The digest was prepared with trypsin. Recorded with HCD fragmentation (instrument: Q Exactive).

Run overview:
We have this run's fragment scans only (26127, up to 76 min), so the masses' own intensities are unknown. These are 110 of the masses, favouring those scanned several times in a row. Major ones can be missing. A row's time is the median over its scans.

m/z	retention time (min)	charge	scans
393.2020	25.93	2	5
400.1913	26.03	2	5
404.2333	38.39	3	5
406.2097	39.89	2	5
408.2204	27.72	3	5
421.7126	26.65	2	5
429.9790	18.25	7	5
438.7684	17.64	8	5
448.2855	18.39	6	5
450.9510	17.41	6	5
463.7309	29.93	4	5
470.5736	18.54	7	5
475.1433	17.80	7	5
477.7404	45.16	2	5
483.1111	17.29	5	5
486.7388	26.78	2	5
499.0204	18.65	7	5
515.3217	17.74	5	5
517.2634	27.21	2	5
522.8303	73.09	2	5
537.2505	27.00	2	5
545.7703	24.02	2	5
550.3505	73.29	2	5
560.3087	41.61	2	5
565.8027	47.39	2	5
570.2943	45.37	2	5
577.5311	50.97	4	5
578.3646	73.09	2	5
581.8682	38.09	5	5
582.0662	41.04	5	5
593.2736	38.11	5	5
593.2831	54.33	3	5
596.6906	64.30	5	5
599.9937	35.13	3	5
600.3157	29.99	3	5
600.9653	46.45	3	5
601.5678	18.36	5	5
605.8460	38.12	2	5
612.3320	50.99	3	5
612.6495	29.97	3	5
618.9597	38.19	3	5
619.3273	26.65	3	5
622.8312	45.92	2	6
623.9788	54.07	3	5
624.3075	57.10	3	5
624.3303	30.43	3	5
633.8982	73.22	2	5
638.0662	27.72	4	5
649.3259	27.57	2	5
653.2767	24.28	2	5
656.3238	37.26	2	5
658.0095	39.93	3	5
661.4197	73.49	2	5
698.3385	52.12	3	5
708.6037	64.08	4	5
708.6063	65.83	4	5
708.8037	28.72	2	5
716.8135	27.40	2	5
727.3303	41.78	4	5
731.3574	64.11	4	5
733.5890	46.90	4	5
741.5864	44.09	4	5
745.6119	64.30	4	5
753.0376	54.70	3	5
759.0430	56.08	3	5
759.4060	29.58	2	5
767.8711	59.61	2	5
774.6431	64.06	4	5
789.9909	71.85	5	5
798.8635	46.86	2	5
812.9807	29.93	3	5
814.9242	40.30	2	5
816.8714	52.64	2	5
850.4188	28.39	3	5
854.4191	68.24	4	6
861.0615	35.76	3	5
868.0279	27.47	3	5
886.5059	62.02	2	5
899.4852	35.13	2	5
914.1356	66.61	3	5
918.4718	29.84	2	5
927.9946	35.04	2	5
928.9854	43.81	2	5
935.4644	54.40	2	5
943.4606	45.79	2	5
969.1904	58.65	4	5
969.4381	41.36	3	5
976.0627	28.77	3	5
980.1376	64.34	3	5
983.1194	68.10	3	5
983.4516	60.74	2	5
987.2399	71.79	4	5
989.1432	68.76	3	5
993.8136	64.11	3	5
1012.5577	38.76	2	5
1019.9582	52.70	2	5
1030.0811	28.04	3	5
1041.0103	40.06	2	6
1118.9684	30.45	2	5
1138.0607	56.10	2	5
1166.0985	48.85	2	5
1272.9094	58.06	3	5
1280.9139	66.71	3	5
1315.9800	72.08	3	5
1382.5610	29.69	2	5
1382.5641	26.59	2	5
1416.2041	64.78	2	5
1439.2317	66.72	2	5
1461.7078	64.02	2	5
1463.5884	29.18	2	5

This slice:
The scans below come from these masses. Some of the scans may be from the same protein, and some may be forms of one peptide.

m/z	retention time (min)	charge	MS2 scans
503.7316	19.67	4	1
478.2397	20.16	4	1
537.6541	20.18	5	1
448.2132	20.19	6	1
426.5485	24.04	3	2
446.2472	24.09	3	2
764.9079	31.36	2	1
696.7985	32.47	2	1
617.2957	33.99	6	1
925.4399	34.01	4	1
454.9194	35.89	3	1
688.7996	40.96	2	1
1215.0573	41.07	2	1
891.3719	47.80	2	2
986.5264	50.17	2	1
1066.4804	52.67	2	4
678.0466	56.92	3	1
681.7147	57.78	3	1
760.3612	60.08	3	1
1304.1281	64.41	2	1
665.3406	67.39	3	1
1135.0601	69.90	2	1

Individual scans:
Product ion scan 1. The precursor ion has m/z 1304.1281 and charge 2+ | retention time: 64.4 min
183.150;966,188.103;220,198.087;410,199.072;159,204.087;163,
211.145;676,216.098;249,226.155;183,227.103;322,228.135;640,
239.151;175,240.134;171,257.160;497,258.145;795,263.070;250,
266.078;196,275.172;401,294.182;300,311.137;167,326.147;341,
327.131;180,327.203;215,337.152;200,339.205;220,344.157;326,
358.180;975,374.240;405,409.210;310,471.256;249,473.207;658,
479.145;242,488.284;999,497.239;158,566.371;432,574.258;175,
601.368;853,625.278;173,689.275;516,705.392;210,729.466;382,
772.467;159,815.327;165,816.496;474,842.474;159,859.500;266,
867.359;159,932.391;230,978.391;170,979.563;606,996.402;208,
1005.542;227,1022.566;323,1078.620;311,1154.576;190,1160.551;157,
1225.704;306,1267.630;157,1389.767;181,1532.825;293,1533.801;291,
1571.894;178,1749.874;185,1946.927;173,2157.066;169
Ion assignments: none made
Hits: not identified

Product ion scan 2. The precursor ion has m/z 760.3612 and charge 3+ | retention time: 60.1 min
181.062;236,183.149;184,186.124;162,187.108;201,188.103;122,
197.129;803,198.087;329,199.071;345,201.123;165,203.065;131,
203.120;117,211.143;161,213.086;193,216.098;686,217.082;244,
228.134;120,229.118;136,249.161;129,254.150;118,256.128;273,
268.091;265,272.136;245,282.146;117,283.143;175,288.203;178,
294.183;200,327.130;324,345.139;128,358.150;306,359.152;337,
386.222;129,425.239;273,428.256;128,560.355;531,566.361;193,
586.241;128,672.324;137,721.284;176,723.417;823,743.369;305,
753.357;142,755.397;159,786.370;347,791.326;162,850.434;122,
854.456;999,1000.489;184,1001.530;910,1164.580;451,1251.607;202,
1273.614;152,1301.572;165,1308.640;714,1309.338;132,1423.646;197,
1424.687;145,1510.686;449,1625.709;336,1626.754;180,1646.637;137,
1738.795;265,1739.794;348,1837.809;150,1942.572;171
Ion assignments: [(288.203, "y2"), (560.355, "y4"), (723.417, "y5"), (854.456, "y6"), (1001.530, "y7"), (1164.580, "y8"), (1251.607, "y9"), (1308.640, "y10"), (1423.646, "y11"), (1510.686, "y12"), (1625.709, "y13"), (1738.795, "y14"), (216.098, "b2"), (345.139, "b3"), (198.087, "b2-H2O"), (199.071, "b2-NH3"), (327.130, "b3-H2O"), (188.103, "a2"), (197.129, "PV internal"), (201.123, "LD-CO internal"), (203.065, "DS internal"), (229.118, "LD internal"), (425.239, "PVLD internal"), (1739.794, "y14+i")]
Hits:
* NTEPVLDSDGSYFMYSK(cam)LR | likely

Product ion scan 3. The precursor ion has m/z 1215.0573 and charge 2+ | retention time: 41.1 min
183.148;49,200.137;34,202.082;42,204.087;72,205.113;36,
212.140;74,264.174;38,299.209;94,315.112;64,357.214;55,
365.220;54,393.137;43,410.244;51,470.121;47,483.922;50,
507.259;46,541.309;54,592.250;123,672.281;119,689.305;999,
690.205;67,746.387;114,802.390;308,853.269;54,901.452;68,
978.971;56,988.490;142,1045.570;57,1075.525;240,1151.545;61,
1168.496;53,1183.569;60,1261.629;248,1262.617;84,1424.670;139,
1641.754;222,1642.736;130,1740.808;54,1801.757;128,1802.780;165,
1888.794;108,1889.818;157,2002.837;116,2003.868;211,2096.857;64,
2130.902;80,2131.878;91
Ion assignments: [(592.250, "y5"), (689.305, "y6"), (802.390, "y7"), (901.452, "y8"), (988.490, "y9"), (1075.525, "y10"), (1261.629, "y12"), (1424.670, "y13"), (1641.754, "y15"), (1801.757, "y16"), (1888.794, "y17"), (2002.837, "y18"), (2130.902, "y19"), (200.137, "b2"), (299.209, "b3"), (541.309, "b5"), (1168.496, "b10"), (1740.808, "b16"), (672.281, "y6-NH3"), (410.244, "b4-NH3"), (202.082, "NS internal"), (315.112, "PGC(cam) internal")]
Hits:
* KAVQNSC(cam)GC(cam)YSVSSVLPGC(cam)AER | near certain

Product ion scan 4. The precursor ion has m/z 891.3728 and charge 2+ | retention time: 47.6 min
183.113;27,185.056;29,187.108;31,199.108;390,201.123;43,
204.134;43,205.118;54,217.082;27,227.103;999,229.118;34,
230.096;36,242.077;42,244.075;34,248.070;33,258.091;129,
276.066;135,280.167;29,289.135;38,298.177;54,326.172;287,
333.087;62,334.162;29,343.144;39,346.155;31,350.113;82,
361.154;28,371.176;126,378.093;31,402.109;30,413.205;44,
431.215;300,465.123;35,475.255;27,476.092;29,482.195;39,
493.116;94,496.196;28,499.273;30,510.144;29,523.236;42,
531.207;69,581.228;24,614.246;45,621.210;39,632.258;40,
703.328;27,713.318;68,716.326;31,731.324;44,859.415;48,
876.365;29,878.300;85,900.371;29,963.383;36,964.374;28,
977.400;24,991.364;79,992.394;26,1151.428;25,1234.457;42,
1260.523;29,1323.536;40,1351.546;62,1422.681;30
Ion assignments: [(205.118, "y2"), (334.162, "y3"), (431.215, "y4"), (276.066, "b2"), (333.087, "b3"), (493.116, "b4"), (621.210, "b5"), (878.300, "b7"), (496.196, "b8²⁺"), (1151.428, "b9"), (1351.546, "b11"), (187.108, "y2-H2O"), (413.205, "y4-H2O"), (716.326, "y12-H2O²⁺"), (1234.457, "b10-H2O"), (248.070, "a2"), (465.123, "a4"), (1323.536, "a11"), (280.167, "TVP-H2O internal"), (298.177, "TVP internal"), (326.172, "VPE internal"), (343.144, "C(cam)TV-H2O internal"), (346.155, "GC(cam)K internal"), (361.154, "C(cam)TV internal"), (371.176, "PC(cam)I internal"), (378.093, "C(cam)GC(cam) internal"), (499.273, "KPC(cam)I internal"), (531.207, "PC(cam)IC(cam) internal"), (632.258, "PC(cam)IC(cam)T internal"), (731.324, "PC(cam)IC(cam)TV internal")]
Hits:
* DC(cam)GC(cam)KPC(cam)IC(cam)TVPEVS | near certain

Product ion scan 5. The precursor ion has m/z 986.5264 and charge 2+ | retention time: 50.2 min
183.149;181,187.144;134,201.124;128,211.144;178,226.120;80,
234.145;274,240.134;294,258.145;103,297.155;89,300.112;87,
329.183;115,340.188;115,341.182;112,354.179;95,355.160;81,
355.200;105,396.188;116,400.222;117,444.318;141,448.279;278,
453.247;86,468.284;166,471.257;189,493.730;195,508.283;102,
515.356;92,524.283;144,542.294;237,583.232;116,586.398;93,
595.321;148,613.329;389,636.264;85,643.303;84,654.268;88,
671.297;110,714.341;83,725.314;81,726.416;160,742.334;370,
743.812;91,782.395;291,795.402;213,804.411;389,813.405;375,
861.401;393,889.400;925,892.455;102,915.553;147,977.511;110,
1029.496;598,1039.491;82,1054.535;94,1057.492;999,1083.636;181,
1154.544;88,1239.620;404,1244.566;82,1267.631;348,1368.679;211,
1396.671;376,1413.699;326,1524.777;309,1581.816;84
Ion assignments: [(234.145, "y2"), (448.279, "y4"), (915.553, "y8"), (1083.636, "y10"), (300.112, "b2"), (671.297, "b6"), (742.334, "b7"), (889.400, "b8"), (493.730, "b9²⁺"), (1057.492, "b10"), (1154.544, "b11"), (1267.631, "b12"), (1396.671, "b13"), (1524.777, "b14"), (813.405, "b15²⁺"), (583.232, "b5-NH3"), (654.268, "b6-NH3"), (725.314, "b7-NH3"), (1039.491, "b10-H2O"), (804.411, "b15-H2O²⁺"), (643.303, "a6"), (714.341, "a7"), (861.401, "a8"), (1029.496, "a10"), (1368.679, "a13"), (977.511, "precursor-H2O²⁺"), (183.149, "PI-CO internal"), (201.124, "IS internal"), (211.144, "PI internal"), (240.134, "EK-H2O internal"), (258.145, "EK internal"), (340.188, "PIE internal"), (468.284, "PIEK internal")]
Hits:
* C(pyrocam)RVNSAAFPAPIEKTISK | likely

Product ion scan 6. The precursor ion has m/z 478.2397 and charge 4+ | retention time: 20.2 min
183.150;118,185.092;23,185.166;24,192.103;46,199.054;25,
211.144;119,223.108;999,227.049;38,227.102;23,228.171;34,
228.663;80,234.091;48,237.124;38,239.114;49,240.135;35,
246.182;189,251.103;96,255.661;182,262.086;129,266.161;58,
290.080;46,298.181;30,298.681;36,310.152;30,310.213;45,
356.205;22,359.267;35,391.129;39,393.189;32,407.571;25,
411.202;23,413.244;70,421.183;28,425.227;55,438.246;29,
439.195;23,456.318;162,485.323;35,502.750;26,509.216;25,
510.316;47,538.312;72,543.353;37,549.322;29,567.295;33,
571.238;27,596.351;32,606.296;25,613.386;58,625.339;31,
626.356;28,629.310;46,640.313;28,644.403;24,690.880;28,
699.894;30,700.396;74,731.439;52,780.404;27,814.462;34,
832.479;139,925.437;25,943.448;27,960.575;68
Ion assignments: [(246.182, "y2"), (359.267, "y3"), (456.318, "y4"), (228.663, "y4²⁺"), (543.353, "y5"), (644.403, "y6"), (731.439, "y7"), (832.479, "y8"), (960.575, "y9"), (549.322, "y10²⁺"), (699.894, "y13²⁺"), (251.103, "b2"), (228.171, "y2-H2O"), (814.462, "y8-H2O"), (626.356, "y12-H2O²⁺"), (690.880, "y13-H2O²⁺"), (223.108, "a2"), (183.150, "PI-CO internal"), (185.092, "SP internal"), (211.144, "PI internal"), (234.091, "TC(cam)-CO internal"), (239.114, "TH internal"), (262.086, "TC(cam) internal"), (266.161, "HK internal"), (290.080, "C(cam)E internal"), (310.152, "ATH internal"), (310.213, "PIV internal"), (391.129, "TC(cam)E internal"), (438.246, "ATHK internal"), (439.195, "EATH internal")]
Hits:
* SYTC(cam)EATHKTSTSPIVK | near certain

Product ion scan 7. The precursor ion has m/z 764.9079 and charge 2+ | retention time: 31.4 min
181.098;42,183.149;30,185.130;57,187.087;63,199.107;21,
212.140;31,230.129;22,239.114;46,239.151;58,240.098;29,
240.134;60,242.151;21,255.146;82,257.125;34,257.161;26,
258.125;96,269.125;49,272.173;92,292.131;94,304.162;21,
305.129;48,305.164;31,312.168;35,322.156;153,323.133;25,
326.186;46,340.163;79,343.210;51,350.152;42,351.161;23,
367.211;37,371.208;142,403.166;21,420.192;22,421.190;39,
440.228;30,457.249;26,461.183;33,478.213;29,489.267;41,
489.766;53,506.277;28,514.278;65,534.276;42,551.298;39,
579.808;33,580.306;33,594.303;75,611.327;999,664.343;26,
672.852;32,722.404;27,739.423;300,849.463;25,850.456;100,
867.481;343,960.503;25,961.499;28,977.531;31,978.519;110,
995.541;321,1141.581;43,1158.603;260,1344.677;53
Ion assignments: [(272.173, "y2"), (343.210, "y3"), (457.249, "y4"), (514.278, "y5"), (611.327, "y6"), (739.423, "y7"), (867.481, "y8"), (995.541, "y9"), (1158.603, "y10"), (579.808, "y10²⁺"), (1344.677, "y11"), (672.852, "y11²⁺"), (185.130, "b2"), (371.208, "b3"), (534.276, "b4"), (255.146, "y2-NH3"), (326.186, "y3-NH3"), (440.228, "y4-NH3"), (594.303, "y6-NH3"), (850.456, "y8-NH3"), (978.519, "y9-NH3"), (489.766, "y9-NH3²⁺"), (1141.581, "y10-NH3"), (506.277, "a4"), (230.129, "AW-CO internal"), (257.125, "QQ internal"), (257.161, "QK internal"), (258.125, "AW internal"), (269.125, "PGN internal"), (292.131, "YQ internal"), (322.156, "WY-CO internal"), (340.163, "PGNA internal"), (350.152, "WY internal"), (421.190, "AWY internal"), (478.213, "WYQ internal"), (580.306, "y10²⁺+i")]
Hits:
* LAWYQQKPGNAPR | near certain

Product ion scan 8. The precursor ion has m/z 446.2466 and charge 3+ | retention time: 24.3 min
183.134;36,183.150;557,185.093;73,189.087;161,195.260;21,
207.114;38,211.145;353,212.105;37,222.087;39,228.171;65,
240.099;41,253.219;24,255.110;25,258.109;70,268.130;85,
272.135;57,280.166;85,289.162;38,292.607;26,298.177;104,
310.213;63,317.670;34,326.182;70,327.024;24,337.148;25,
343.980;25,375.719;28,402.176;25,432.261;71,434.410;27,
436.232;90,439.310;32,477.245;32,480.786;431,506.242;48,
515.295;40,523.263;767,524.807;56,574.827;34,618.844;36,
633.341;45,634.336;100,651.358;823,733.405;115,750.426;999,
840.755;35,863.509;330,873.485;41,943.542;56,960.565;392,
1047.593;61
Ion assignments: [(289.162, "y2"), (436.232, "y3"), (523.263, "y4"), (651.358, "y5"), (326.182, "y5²⁺"), (750.426, "y6"), (375.719, "y6²⁺"), (863.509, "y7"), (432.261, "y7²⁺"), (960.565, "y8"), (480.786, "y8²⁺"), (1047.593, "y9"), (574.827, "y10²⁺"), (189.087, "b2"), (272.135, "y2-NH3"), (506.242, "y4-NH3"), (633.341, "y5-H2O"), (634.336, "y5-NH3"), (317.670, "y5-NH3²⁺"), (733.405, "y6-NH3"), (943.542, "y8-NH3"), (515.295, "y9-H2O²⁺"), (183.150, "PI-CO internal"), (185.093, "SP internal"), (211.145, "PI internal"), (228.171, "VK internal"), (280.166, "SPI-H2O internal"), (298.177, "SPI internal"), (310.213, "PIV internal"), (477.245, "KSFN internal")]
Hits:
* TSTSPIVKSFNR | near certain

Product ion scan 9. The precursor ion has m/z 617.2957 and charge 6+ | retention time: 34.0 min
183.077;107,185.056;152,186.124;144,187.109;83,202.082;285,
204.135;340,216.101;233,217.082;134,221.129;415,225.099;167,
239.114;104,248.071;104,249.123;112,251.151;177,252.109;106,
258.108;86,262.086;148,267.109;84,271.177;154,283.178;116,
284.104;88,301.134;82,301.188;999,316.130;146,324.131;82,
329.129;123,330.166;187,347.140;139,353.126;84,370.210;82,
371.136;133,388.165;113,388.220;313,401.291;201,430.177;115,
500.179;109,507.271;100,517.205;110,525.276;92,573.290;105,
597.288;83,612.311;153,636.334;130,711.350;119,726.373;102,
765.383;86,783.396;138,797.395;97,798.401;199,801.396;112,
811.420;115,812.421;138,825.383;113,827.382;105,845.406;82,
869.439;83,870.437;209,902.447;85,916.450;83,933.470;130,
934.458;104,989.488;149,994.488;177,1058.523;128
Ion assignments: [(204.135, "y2"), (301.188, "y3"), (388.220, "y4"), (525.276, "y5"), (612.311, "y6"), (812.421, "y8"), (933.470, "y17²⁺"), (711.350, "y19³⁺"), (202.082, "b2"), (388.165, "b3"), (517.205, "b4"), (186.124, "y2-H2O"), (187.109, "y2-NH3"), (283.178, "y3-H2O"), (370.210, "y4-H2O"), (507.271, "y5-H2O"), (989.488, "y18-NH3²⁺"), (185.056, "b2-NH3"), (371.136, "b3-NH3"), (500.179, "b4-NH3"), (258.108, "EAG internal"), (324.131, "HEG internal"), (329.129, "C(cam)SV-H2O internal"), (347.140, "C(cam)SV internal")]
Hits:
* SNWEAGNTFTC(cam)SVLHEGLHNHHTEKSLSHSPGK | very likely

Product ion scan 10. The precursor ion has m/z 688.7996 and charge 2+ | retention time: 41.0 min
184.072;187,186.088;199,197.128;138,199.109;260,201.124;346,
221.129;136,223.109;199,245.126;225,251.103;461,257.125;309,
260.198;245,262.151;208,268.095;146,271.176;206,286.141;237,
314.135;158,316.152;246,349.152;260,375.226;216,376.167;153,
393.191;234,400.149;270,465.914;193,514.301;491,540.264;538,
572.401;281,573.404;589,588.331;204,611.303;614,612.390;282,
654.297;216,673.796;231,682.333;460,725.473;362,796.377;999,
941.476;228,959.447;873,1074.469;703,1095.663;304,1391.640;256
Ion assignments: [(262.151, "y2"), (393.191, "y3"), (540.264, "y4"), (611.303, "y5"), (682.333, "y6"), (796.377, "y7"), (959.447, "y8"), (1074.469, "y9"), (245.126, "y2-NH3"), (376.167, "y3-NH3"), (184.072, "b3-H2O"), (400.149, "b5-H2O"), (186.088, "NA internal"), (257.125, "NAA internal"), (349.152, "YNA internal")]
Hits:
* GGSTDYNAAFMSR | near certain

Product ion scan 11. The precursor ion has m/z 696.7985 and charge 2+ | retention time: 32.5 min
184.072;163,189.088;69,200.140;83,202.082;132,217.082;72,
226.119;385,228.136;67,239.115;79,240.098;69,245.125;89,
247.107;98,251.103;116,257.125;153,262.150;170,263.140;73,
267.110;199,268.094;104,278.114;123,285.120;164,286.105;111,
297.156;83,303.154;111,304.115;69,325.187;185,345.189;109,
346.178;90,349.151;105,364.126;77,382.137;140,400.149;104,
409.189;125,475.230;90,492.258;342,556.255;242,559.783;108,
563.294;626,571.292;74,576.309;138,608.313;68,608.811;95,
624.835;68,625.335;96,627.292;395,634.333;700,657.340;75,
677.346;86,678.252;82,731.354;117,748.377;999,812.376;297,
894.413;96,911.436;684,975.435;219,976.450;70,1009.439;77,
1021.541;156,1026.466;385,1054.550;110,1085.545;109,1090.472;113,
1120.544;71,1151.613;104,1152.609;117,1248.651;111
Relative to scan 10, this peptide measures about 16.00 Da heavier. Shared peaks include scan 10's y2. Moved by the same mass: scan 10's y3 to 409.189, y4 to 556.255, y5 to 627.292, y7 to 812.376, y8 to 975.435.
Ion assignments: [(262.150, "y2"), (409.189, "y3"), (556.255, "y4"), (627.292, "y5"), (812.376, "y7"), (975.435, "y8"), (1090.472, "y9"), (202.082, "b3"), (245.125, "y2-NH3"), (345.189, "y3-CH4SO"), (492.258, "y4-CH4SO"), (563.294, "y5-CH4SO"), (634.333, "y6-CH4SO"), (748.377, "y7-CH4SO"), (911.436, "y8-CH4SO"), (1026.466, "y9-CH4SO"), (184.072, "b3-H2O"), (285.120, "b4-H2O"), (400.149, "b5-H2O"), (257.125, "NAA internal"), (286.105, "STD-H2O internal"), (304.115, "STD internal"), (349.151, "YNA internal")]
Hits:
* GGSTDYNAAFM(ox)SR | near certain

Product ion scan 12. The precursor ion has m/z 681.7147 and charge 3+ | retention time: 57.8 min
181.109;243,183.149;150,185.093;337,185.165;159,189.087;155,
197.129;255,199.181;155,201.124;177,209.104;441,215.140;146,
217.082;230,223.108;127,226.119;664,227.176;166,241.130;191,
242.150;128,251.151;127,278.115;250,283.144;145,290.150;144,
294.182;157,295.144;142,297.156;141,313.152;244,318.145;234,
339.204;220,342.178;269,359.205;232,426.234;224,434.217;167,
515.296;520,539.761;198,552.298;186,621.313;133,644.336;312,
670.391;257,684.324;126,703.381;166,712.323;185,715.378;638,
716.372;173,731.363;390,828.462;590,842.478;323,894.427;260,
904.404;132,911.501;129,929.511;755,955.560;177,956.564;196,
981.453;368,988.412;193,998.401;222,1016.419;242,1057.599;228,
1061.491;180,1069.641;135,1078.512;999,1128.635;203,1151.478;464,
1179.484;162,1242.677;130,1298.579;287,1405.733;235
Ion assignments: [(359.205, "y3"), (515.296, "y5"), (644.336, "y6"), (715.378, "y7"), (828.462, "y8"), (929.511, "y9"), (1057.599, "y10"), (1128.635, "y11"), (1242.677, "y12"), (1405.733, "y13"), (703.381, "y13²⁺"), (185.093, "b2"), (313.152, "b3"), (426.234, "b4"), (342.178, "y3-NH3"), (911.501, "y9-H2O"), (295.144, "b3-H2O"), (339.204, "PQL internal")]
Hits:
* SPQLLVYNAKTLAEGVPSR | near certain

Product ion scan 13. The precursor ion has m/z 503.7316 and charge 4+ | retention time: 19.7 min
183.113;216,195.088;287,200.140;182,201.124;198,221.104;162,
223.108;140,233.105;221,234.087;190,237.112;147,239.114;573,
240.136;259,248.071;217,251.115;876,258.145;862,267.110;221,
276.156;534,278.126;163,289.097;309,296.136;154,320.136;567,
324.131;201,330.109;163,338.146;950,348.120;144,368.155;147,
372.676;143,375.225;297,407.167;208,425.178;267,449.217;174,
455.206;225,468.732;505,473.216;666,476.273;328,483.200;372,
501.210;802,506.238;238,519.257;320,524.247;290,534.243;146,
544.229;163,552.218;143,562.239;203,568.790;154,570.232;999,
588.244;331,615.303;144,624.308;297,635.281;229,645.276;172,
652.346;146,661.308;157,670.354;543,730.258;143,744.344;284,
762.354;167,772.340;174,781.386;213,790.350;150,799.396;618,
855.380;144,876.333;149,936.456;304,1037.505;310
Ion assignments: [(276.156, "y2"), (375.225, "y3"), (476.273, "y4"), (670.354, "y6"), (799.396, "y7"), (936.456, "y8"), (468.732, "y8²⁺"), (1037.505, "y9"), (519.257, "y9²⁺"), (568.790, "y10²⁺"), (251.115, "b2"), (338.146, "b3"), (501.210, "b4"), (588.244, "b5"), (876.333, "b7"), (258.145, "y2-H2O"), (652.346, "y6-H2O"), (781.386, "y7-H2O"), (624.308, "y11-NH3²⁺"), (233.105, "b2-H2O"), (320.136, "b3-H2O"), (483.200, "b4-H2O"), (570.232, "b5-H2O"), (730.258, "b6-H2O"), (473.216, "a4"), (183.113, "VT-H2O internal"), (195.088, "GH internal"), (201.124, "VT internal"), (221.104, "TH-H2O internal"), (239.114, "TH internal"), (248.071, "SC(cam) internal"), (267.110, "HE internal"), (278.126, "GHT-H2O internal"), (289.097, "C(cam)Q internal"), (296.136, "GHT internal"), (324.131, "HEG internal"), (368.155, "THE internal"), (425.178, "THEG internal")]
Hits:
* (+26)-HSSYSC(cam)QVTHEGHTVEK | very likely

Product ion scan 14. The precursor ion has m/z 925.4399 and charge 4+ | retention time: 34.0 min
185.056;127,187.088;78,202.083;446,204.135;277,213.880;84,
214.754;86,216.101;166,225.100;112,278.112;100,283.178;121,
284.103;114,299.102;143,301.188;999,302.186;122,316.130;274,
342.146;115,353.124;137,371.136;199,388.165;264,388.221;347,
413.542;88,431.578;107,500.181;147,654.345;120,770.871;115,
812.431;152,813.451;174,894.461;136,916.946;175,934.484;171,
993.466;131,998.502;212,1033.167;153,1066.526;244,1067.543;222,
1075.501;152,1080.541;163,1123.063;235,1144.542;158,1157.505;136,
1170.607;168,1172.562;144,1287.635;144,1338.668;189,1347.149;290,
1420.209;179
The same neutral mass as scan 9, at another charge and at about the same time. Recurring here: scan 9's b2, b3, y2, y3, y4 and y8.
Ion assignments: [(204.135, "y2"), (301.188, "y3"), (388.221, "y4"), (812.431, "y8"), (1170.607, "y11"), (654.345, "y12²⁺"), (1066.526, "y19²⁺"), (1123.063, "y20²⁺"), (1420.209, "y25²⁺"), (202.083, "b2"), (388.165, "b3"), (283.178, "y3-H2O"), (1287.635, "y23-NH3²⁺"), (185.056, "b2-NH3"), (371.136, "b3-NH3"), (500.181, "b4-NH3"), (216.101, "NT internal"), (225.100, "SH internal"), (316.130, "WE internal")]
Hits:
* SNWEAGNTFTC(cam)SVLHEGLHNHHTEKSLSHSPGK | very likely

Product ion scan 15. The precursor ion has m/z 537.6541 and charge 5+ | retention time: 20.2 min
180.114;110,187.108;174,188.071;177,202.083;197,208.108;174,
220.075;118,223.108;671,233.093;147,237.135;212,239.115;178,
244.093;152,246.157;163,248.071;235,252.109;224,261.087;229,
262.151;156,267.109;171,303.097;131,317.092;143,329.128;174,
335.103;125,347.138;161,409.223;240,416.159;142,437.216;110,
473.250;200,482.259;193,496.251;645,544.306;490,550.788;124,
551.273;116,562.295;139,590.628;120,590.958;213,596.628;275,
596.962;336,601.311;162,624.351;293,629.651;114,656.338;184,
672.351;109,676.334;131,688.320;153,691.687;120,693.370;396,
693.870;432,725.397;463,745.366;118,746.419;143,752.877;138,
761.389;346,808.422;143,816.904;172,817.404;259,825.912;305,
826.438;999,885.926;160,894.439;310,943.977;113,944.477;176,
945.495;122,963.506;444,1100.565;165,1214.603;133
Ion assignments: [(262.151, "y2"), (409.223, "y3"), (496.251, "y4"), (624.351, "y5"), (725.397, "y6"), (826.438, "y7"), (963.506, "y8"), (482.259, "y8²⁺"), (1100.565, "y9"), (550.788, "y9²⁺"), (1214.603, "y10"), (676.334, "y11²⁺"), (761.389, "y13²⁺"), (825.912, "y14²⁺"), (894.439, "y15²⁺"), (596.628, "y15³⁺"), (943.977, "y16²⁺"), (629.651, "y16³⁺"), (691.687, "y18³⁺"), (202.083, "b2"), (808.422, "y7-H2O"), (945.495, "y8-H2O"), (473.250, "y8-H2O²⁺"), (752.877, "y13-NH3²⁺"), (816.904, "y14-H2O²⁺"), (817.404, "y14-NH3²⁺"), (885.926, "y15-NH3²⁺"), (347.138, "b3-H2O"), (187.108, "SV internal"), (220.075, "SC(cam)-CO internal"), (237.135, "VH internal"), (239.115, "HT internal"), (248.071, "SC(cam) internal"), (252.109, "HN internal"), (267.109, "HE internal"), (317.092, "SC(cam)S-H2O internal"), (335.103, "SC(cam)S internal"), (437.216, "HEGL internal"), (596.962, "y15³⁺+i"), (944.477, "y16²⁺+i")]
Hits:
* NSYSC(cam)SVVHEGLHNHHTTKSFSR | near certain

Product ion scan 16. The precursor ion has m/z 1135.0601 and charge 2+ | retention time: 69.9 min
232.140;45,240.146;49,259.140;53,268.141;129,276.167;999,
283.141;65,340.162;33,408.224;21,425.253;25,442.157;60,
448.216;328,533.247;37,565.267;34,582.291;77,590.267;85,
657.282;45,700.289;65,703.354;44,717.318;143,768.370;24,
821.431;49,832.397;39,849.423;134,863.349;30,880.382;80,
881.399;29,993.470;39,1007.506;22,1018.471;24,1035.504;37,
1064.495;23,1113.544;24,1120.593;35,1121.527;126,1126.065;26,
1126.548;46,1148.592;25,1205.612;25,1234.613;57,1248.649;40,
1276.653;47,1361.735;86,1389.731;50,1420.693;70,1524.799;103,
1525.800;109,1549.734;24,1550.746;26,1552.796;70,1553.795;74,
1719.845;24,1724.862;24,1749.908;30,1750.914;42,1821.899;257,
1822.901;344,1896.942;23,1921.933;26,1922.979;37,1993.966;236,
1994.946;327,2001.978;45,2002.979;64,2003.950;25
Ion assignments: [(276.167, "y2"), (448.216, "y4"), (717.318, "y7"), (880.382, "y8"), (993.470, "y9"), (1064.495, "y10"), (1121.527, "y11"), (1234.613, "y12"), (1420.693, "y13"), (1549.734, "y14"), (1719.845, "y16"), (2001.978, "y19"), (268.141, "b2"), (849.423, "b8"), (1035.504, "b9"), (1148.592, "b10"), (1205.612, "b11"), (1276.653, "b12"), (1389.731, "b13"), (1552.796, "b14"), (1821.899, "b17"), (1993.966, "b19"), (259.140, "y2-NH3"), (700.289, "y7-NH3"), (863.349, "y8-NH3"), (533.247, "b5-NH3"), (590.267, "b6-NH3"), (703.354, "b7-NH3"), (832.397, "b8-NH3"), (1018.471, "b9-NH3"), (240.146, "a2"), (821.431, "a8"), (1007.506, "a9"), (1120.593, "a10"), (1248.649, "a12"), (1361.735, "a13"), (1524.799, "a14"), (1126.548, "precursor-NH3²⁺"), (283.141, "PGQ internal"), (340.162, "PGQG internal"), (442.157, "PGDGD internal"), (582.291, "PGQGLE internal"), (1525.800, "a14+i"), (1550.746, "y14+i"), (1553.795, "b14+i"), (1822.901, "b17+i"), (2002.979, "y19+i")]
Hits:
* (pyro)-QRPGQGLEWIGAIYPGDGDTR | near certain

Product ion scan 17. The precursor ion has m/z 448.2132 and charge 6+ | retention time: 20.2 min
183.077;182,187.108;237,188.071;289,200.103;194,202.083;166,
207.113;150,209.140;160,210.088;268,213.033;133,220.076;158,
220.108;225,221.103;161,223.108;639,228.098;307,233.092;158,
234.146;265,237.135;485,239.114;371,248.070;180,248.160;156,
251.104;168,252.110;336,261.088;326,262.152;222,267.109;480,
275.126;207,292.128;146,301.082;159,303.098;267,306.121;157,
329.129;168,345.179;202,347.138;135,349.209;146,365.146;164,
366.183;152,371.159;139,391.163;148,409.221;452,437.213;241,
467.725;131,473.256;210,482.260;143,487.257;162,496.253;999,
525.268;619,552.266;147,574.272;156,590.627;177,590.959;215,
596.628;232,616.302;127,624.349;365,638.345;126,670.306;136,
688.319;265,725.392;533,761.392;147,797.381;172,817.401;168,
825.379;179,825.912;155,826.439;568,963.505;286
The same neutral mass as scan 15, in a different charge state and at about the same time. Shared peaks include that scan's y5, y6, y7, y8, y8²⁺, y13²⁺, y14²⁺ and y15³⁺.
Ion assignments: [(262.152, "y2"), (409.221, "y3"), (496.253, "y4"), (624.349, "y5"), (725.392, "y6"), (826.439, "y7"), (963.505, "y8"), (482.260, "y8²⁺"), (761.392, "y13²⁺"), (825.912, "y14²⁺"), (596.628, "y15³⁺"), (202.083, "b2"), (365.146, "b3"), (473.256, "y8-H2O²⁺"), (817.401, "y14-NH3²⁺"), (347.138, "b3-H2O"), (437.213, "HEGL internal")]
Hits:
* NSYSC(cam)SVVHEGLHNHHTTKSFSR | near certain

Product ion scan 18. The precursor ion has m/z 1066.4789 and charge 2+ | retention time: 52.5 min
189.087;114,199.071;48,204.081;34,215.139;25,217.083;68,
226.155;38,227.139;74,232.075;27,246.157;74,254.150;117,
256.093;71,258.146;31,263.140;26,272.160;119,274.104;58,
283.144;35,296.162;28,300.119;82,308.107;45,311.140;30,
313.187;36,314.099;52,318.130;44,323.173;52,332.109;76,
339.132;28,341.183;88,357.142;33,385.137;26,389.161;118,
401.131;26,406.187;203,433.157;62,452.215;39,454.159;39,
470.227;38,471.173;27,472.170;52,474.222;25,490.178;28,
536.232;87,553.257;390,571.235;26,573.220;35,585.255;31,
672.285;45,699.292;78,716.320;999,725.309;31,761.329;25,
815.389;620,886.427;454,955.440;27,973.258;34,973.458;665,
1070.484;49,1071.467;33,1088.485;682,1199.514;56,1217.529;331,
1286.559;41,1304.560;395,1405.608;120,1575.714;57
Ion assignments: [(246.157, "y2"), (406.187, "y3"), (553.257, "y4"), (716.320, "y5"), (815.389, "y6"), (886.427, "y7"), (973.458, "y8"), (1088.485, "y9"), (1217.529, "y10"), (1304.560, "y11"), (1405.608, "y12"), (389.161, "y3-NH3"), (536.232, "y4-NH3"), (699.292, "y5-NH3"), (955.440, "y8-H2O"), (1070.484, "y9-H2O"), (1071.467, "y9-NH3"), (1199.514, "y10-H2O"), (1286.559, "y11-H2O"), (189.087, "TS internal"), (199.071, "SE-H2O internal"), (204.081, "C(cam)A-CO internal"), (215.139, "LT internal"), (217.083, "SE internal"), (232.075, "C(cam)A internal"), (256.093, "DSA-H2O internal"), (258.146, "SAV internal"), (263.140, "VY internal"), (274.104, "DSA internal"), (283.144, "YF-CO internal"), (300.119, "TSE-H2O internal"), (308.107, "FC(cam) internal"), (311.140, "YF internal"), (314.099, "SED-H2O internal"), (318.130, "TSE internal"), (332.109, "SED internal"), (433.157, "TSED internal"), (471.173, "YFC(cam) internal")]
Hits:
* M(ox)ELHSLTSEDSAVYFC(cam)AR | very likely

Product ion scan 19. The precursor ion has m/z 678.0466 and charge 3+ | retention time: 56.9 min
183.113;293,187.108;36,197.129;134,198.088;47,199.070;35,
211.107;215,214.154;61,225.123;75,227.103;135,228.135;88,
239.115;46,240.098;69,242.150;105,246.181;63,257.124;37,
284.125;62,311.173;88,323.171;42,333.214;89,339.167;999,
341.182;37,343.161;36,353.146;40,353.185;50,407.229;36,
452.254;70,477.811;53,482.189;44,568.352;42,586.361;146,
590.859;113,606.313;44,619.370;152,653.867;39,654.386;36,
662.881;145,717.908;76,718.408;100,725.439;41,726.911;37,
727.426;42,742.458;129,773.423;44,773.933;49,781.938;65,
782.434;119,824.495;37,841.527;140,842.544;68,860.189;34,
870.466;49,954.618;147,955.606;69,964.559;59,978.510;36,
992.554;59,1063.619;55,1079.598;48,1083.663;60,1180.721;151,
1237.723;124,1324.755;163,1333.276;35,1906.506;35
Ion assignments: [(246.181, "y2"), (333.214, "y3"), (586.361, "y6"), (742.458, "y7"), (841.527, "y8"), (954.618, "y9"), (477.811, "y9²⁺"), (1083.663, "y10"), (1180.721, "y11"), (590.859, "y11²⁺"), (1237.723, "y12"), (619.370, "y12²⁺"), (1324.755, "y13"), (662.881, "y13²⁺"), (726.911, "y14²⁺"), (211.107, "b2"), (339.167, "b3"), (452.254, "b4"), (568.352, "y6-H2O"), (725.439, "y7-NH3"), (824.495, "y8-NH3"), (653.867, "y13-H2O²⁺"), (717.908, "y14-H2O²⁺"), (718.408, "y14-NH3²⁺"), (781.938, "y15-H2O²⁺"), (782.434, "y15-NH3²⁺"), (183.113, "a2"), (311.173, "a3"), (187.108, "VS internal"), (214.154, "QL-CO internal"), (227.103, "PE internal"), (228.135, "VQ internal"), (242.150, "QL internal"), (257.124, "QQ internal"), (284.125, "GPE internal"), (341.182, "PGVS internal")]
Hits:
* (pyro)-QVQLQQSGPELVRPGVSVK | near certain

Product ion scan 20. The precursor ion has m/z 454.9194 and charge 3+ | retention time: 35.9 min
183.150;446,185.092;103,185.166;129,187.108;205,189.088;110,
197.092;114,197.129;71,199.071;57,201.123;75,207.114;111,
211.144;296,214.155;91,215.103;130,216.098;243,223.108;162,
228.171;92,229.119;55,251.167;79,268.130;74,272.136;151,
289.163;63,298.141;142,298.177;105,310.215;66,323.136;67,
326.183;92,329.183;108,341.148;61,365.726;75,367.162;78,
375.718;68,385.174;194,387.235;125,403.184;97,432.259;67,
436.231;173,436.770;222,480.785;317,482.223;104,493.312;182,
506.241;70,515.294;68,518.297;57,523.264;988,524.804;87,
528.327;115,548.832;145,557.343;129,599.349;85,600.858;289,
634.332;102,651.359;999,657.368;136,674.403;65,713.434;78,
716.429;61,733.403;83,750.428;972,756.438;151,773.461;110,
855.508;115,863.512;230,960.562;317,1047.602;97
Compared with scan 8, the neutral mass is about 26.02 Da heavier. The peaks in common include that scan's y5²⁺, y6, y6²⁺, y7, y7²⁺, y8, y8²⁺ and y9. Moved by the same mass: that scan's b2 to 215.103.
Ion assignments: [(289.163, "y2"), (436.231, "y3"), (523.264, "y4"), (651.359, "y5"), (326.183, "y5²⁺"), (750.428, "y6"), (375.718, "y6²⁺"), (863.512, "y7"), (432.259, "y7²⁺"), (960.562, "y8"), (480.785, "y8²⁺"), (1047.602, "y9"), (215.103, "b2"), (403.184, "b4"), (272.136, "y2-NH3"), (506.241, "y4-NH3"), (634.332, "y5-NH3"), (733.403, "y6-NH3"), (515.294, "y9-H2O²⁺"), (197.092, "b2-H2O"), (298.141, "b3-H2O"), (385.174, "b4-H2O"), (482.223, "b5-H2O"), (187.108, "a2"), (183.150, "PI-CO internal"), (185.092, "SP internal"), (189.088, "ST internal"), (211.144, "PI internal"), (228.171, "VK internal"), (298.177, "SPI internal"), (310.215, "PIV internal")]
Hits:
* (+26)-TSTSPIVKSFNR | very likely

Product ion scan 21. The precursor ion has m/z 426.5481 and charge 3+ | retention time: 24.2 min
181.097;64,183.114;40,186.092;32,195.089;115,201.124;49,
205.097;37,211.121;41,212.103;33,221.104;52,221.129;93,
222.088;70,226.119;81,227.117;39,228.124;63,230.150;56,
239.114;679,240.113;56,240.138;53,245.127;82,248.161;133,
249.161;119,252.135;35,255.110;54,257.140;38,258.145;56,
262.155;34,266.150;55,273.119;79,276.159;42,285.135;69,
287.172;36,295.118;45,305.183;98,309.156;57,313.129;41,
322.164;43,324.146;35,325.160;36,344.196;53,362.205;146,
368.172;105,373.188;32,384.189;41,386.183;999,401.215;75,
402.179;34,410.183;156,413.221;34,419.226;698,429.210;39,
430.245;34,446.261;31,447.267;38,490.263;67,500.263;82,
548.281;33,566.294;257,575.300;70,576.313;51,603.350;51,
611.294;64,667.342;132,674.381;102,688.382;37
Ion assignments: [(248.161, "y2"), (305.183, "y3"), (362.205, "y4"), (419.226, "y5"), (566.294, "y6"), (667.342, "y7"), (239.114, "b2"), (386.183, "b3"), (611.294, "b5"), (230.150, "y2-H2O"), (287.172, "y3-H2O"), (344.196, "y4-H2O"), (401.215, "y5-H2O"), (548.281, "y6-H2O"), (221.104, "b2-H2O"), (368.172, "b3-H2O"), (211.121, "a2"), (205.097, "FG internal"), (226.119, "PQ internal"), (245.127, "FP internal"), (257.140, "HF-CO internal"), (273.119, "GGGT internal"), (285.135, "HF internal"), (373.188, "FPQ internal")]
Hits:
* THFPQTFGGGTK | near certain

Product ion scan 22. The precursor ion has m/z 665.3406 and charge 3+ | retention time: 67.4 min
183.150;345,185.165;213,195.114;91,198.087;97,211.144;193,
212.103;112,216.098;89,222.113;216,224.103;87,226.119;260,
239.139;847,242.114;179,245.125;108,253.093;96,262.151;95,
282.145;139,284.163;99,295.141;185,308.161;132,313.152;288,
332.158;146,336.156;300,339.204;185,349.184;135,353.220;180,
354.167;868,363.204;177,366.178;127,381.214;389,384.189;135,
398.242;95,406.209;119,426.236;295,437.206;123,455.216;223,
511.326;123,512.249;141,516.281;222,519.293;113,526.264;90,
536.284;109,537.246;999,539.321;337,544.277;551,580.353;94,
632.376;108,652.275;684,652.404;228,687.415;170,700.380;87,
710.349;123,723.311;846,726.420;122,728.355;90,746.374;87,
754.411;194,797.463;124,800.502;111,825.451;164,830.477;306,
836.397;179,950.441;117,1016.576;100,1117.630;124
Ion assignments: [(262.151, "y2"), (349.184, "y3"), (537.246, "y5"), (652.275, "y6"), (723.311, "y7"), (836.397, "y8"), (950.441, "y9"), (728.355, "y14²⁺"), (313.152, "b3"), (426.236, "b4"), (539.321, "b5"), (652.404, "b6"), (245.125, "y2-NH3"), (332.158, "y3-NH3"), (295.141, "b3-H2O"), (797.463, "b7-H2O"), (398.242, "a4"), (511.326, "a5"), (339.204, "PQL internal")]
Hits:
* SPQLLIYGATNLADGMSSR | near certain

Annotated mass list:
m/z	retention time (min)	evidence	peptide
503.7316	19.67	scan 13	(+26)-HSSYSC(cam)QVTHEGHTVEK
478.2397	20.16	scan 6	SYTC(cam)EATHKTSTSPIVK
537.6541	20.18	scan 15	NSYSC(cam)SVVHEGLHNHHTTKSFSR
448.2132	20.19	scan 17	NSYSC(cam)SVVHEGLHNHHTTKSFSR
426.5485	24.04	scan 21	THFPQTFGGGTK
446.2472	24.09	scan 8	TSTSPIVKSFNR
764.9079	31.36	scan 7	LAWYQQKPGNAPR
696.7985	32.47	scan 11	GGSTDYNAAFM(ox)SR
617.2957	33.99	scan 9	SNWEAGNTFTC(cam)SVLHEGLHNHHTEKSLSHSPGK
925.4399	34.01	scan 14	SNWEAGNTFTC(cam)SVLHEGLHNHHTEKSLSHSPGK
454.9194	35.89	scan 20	(+26)-TSTSPIVKSFNR
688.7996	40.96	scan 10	GGSTDYNAAFMSR
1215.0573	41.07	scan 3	KAVQNSC(cam)GC(cam)YSVSSVLPGC(cam)AER
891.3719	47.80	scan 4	DC(cam)GC(cam)KPC(cam)IC(cam)TVPEVS
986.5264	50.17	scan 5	C(pyrocam)RVNSAAFPAPIEKTISK (uncertain)
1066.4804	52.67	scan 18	M(ox)ELHSLTSEDSAVYFC(cam)AR
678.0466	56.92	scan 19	(pyro)-QVQLQQSGPELVRPGVSVK
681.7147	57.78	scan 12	SPQLLVYNAKTLAEGVPSR
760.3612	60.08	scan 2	NTEPVLDSDGSYFMYSK(cam)LR (uncertain)
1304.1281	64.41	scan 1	unassigned
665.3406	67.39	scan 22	SPQLLIYGATNLADGMSSR
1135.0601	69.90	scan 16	(pyro)-QRPGQGLEWIGAIYPGDGDTR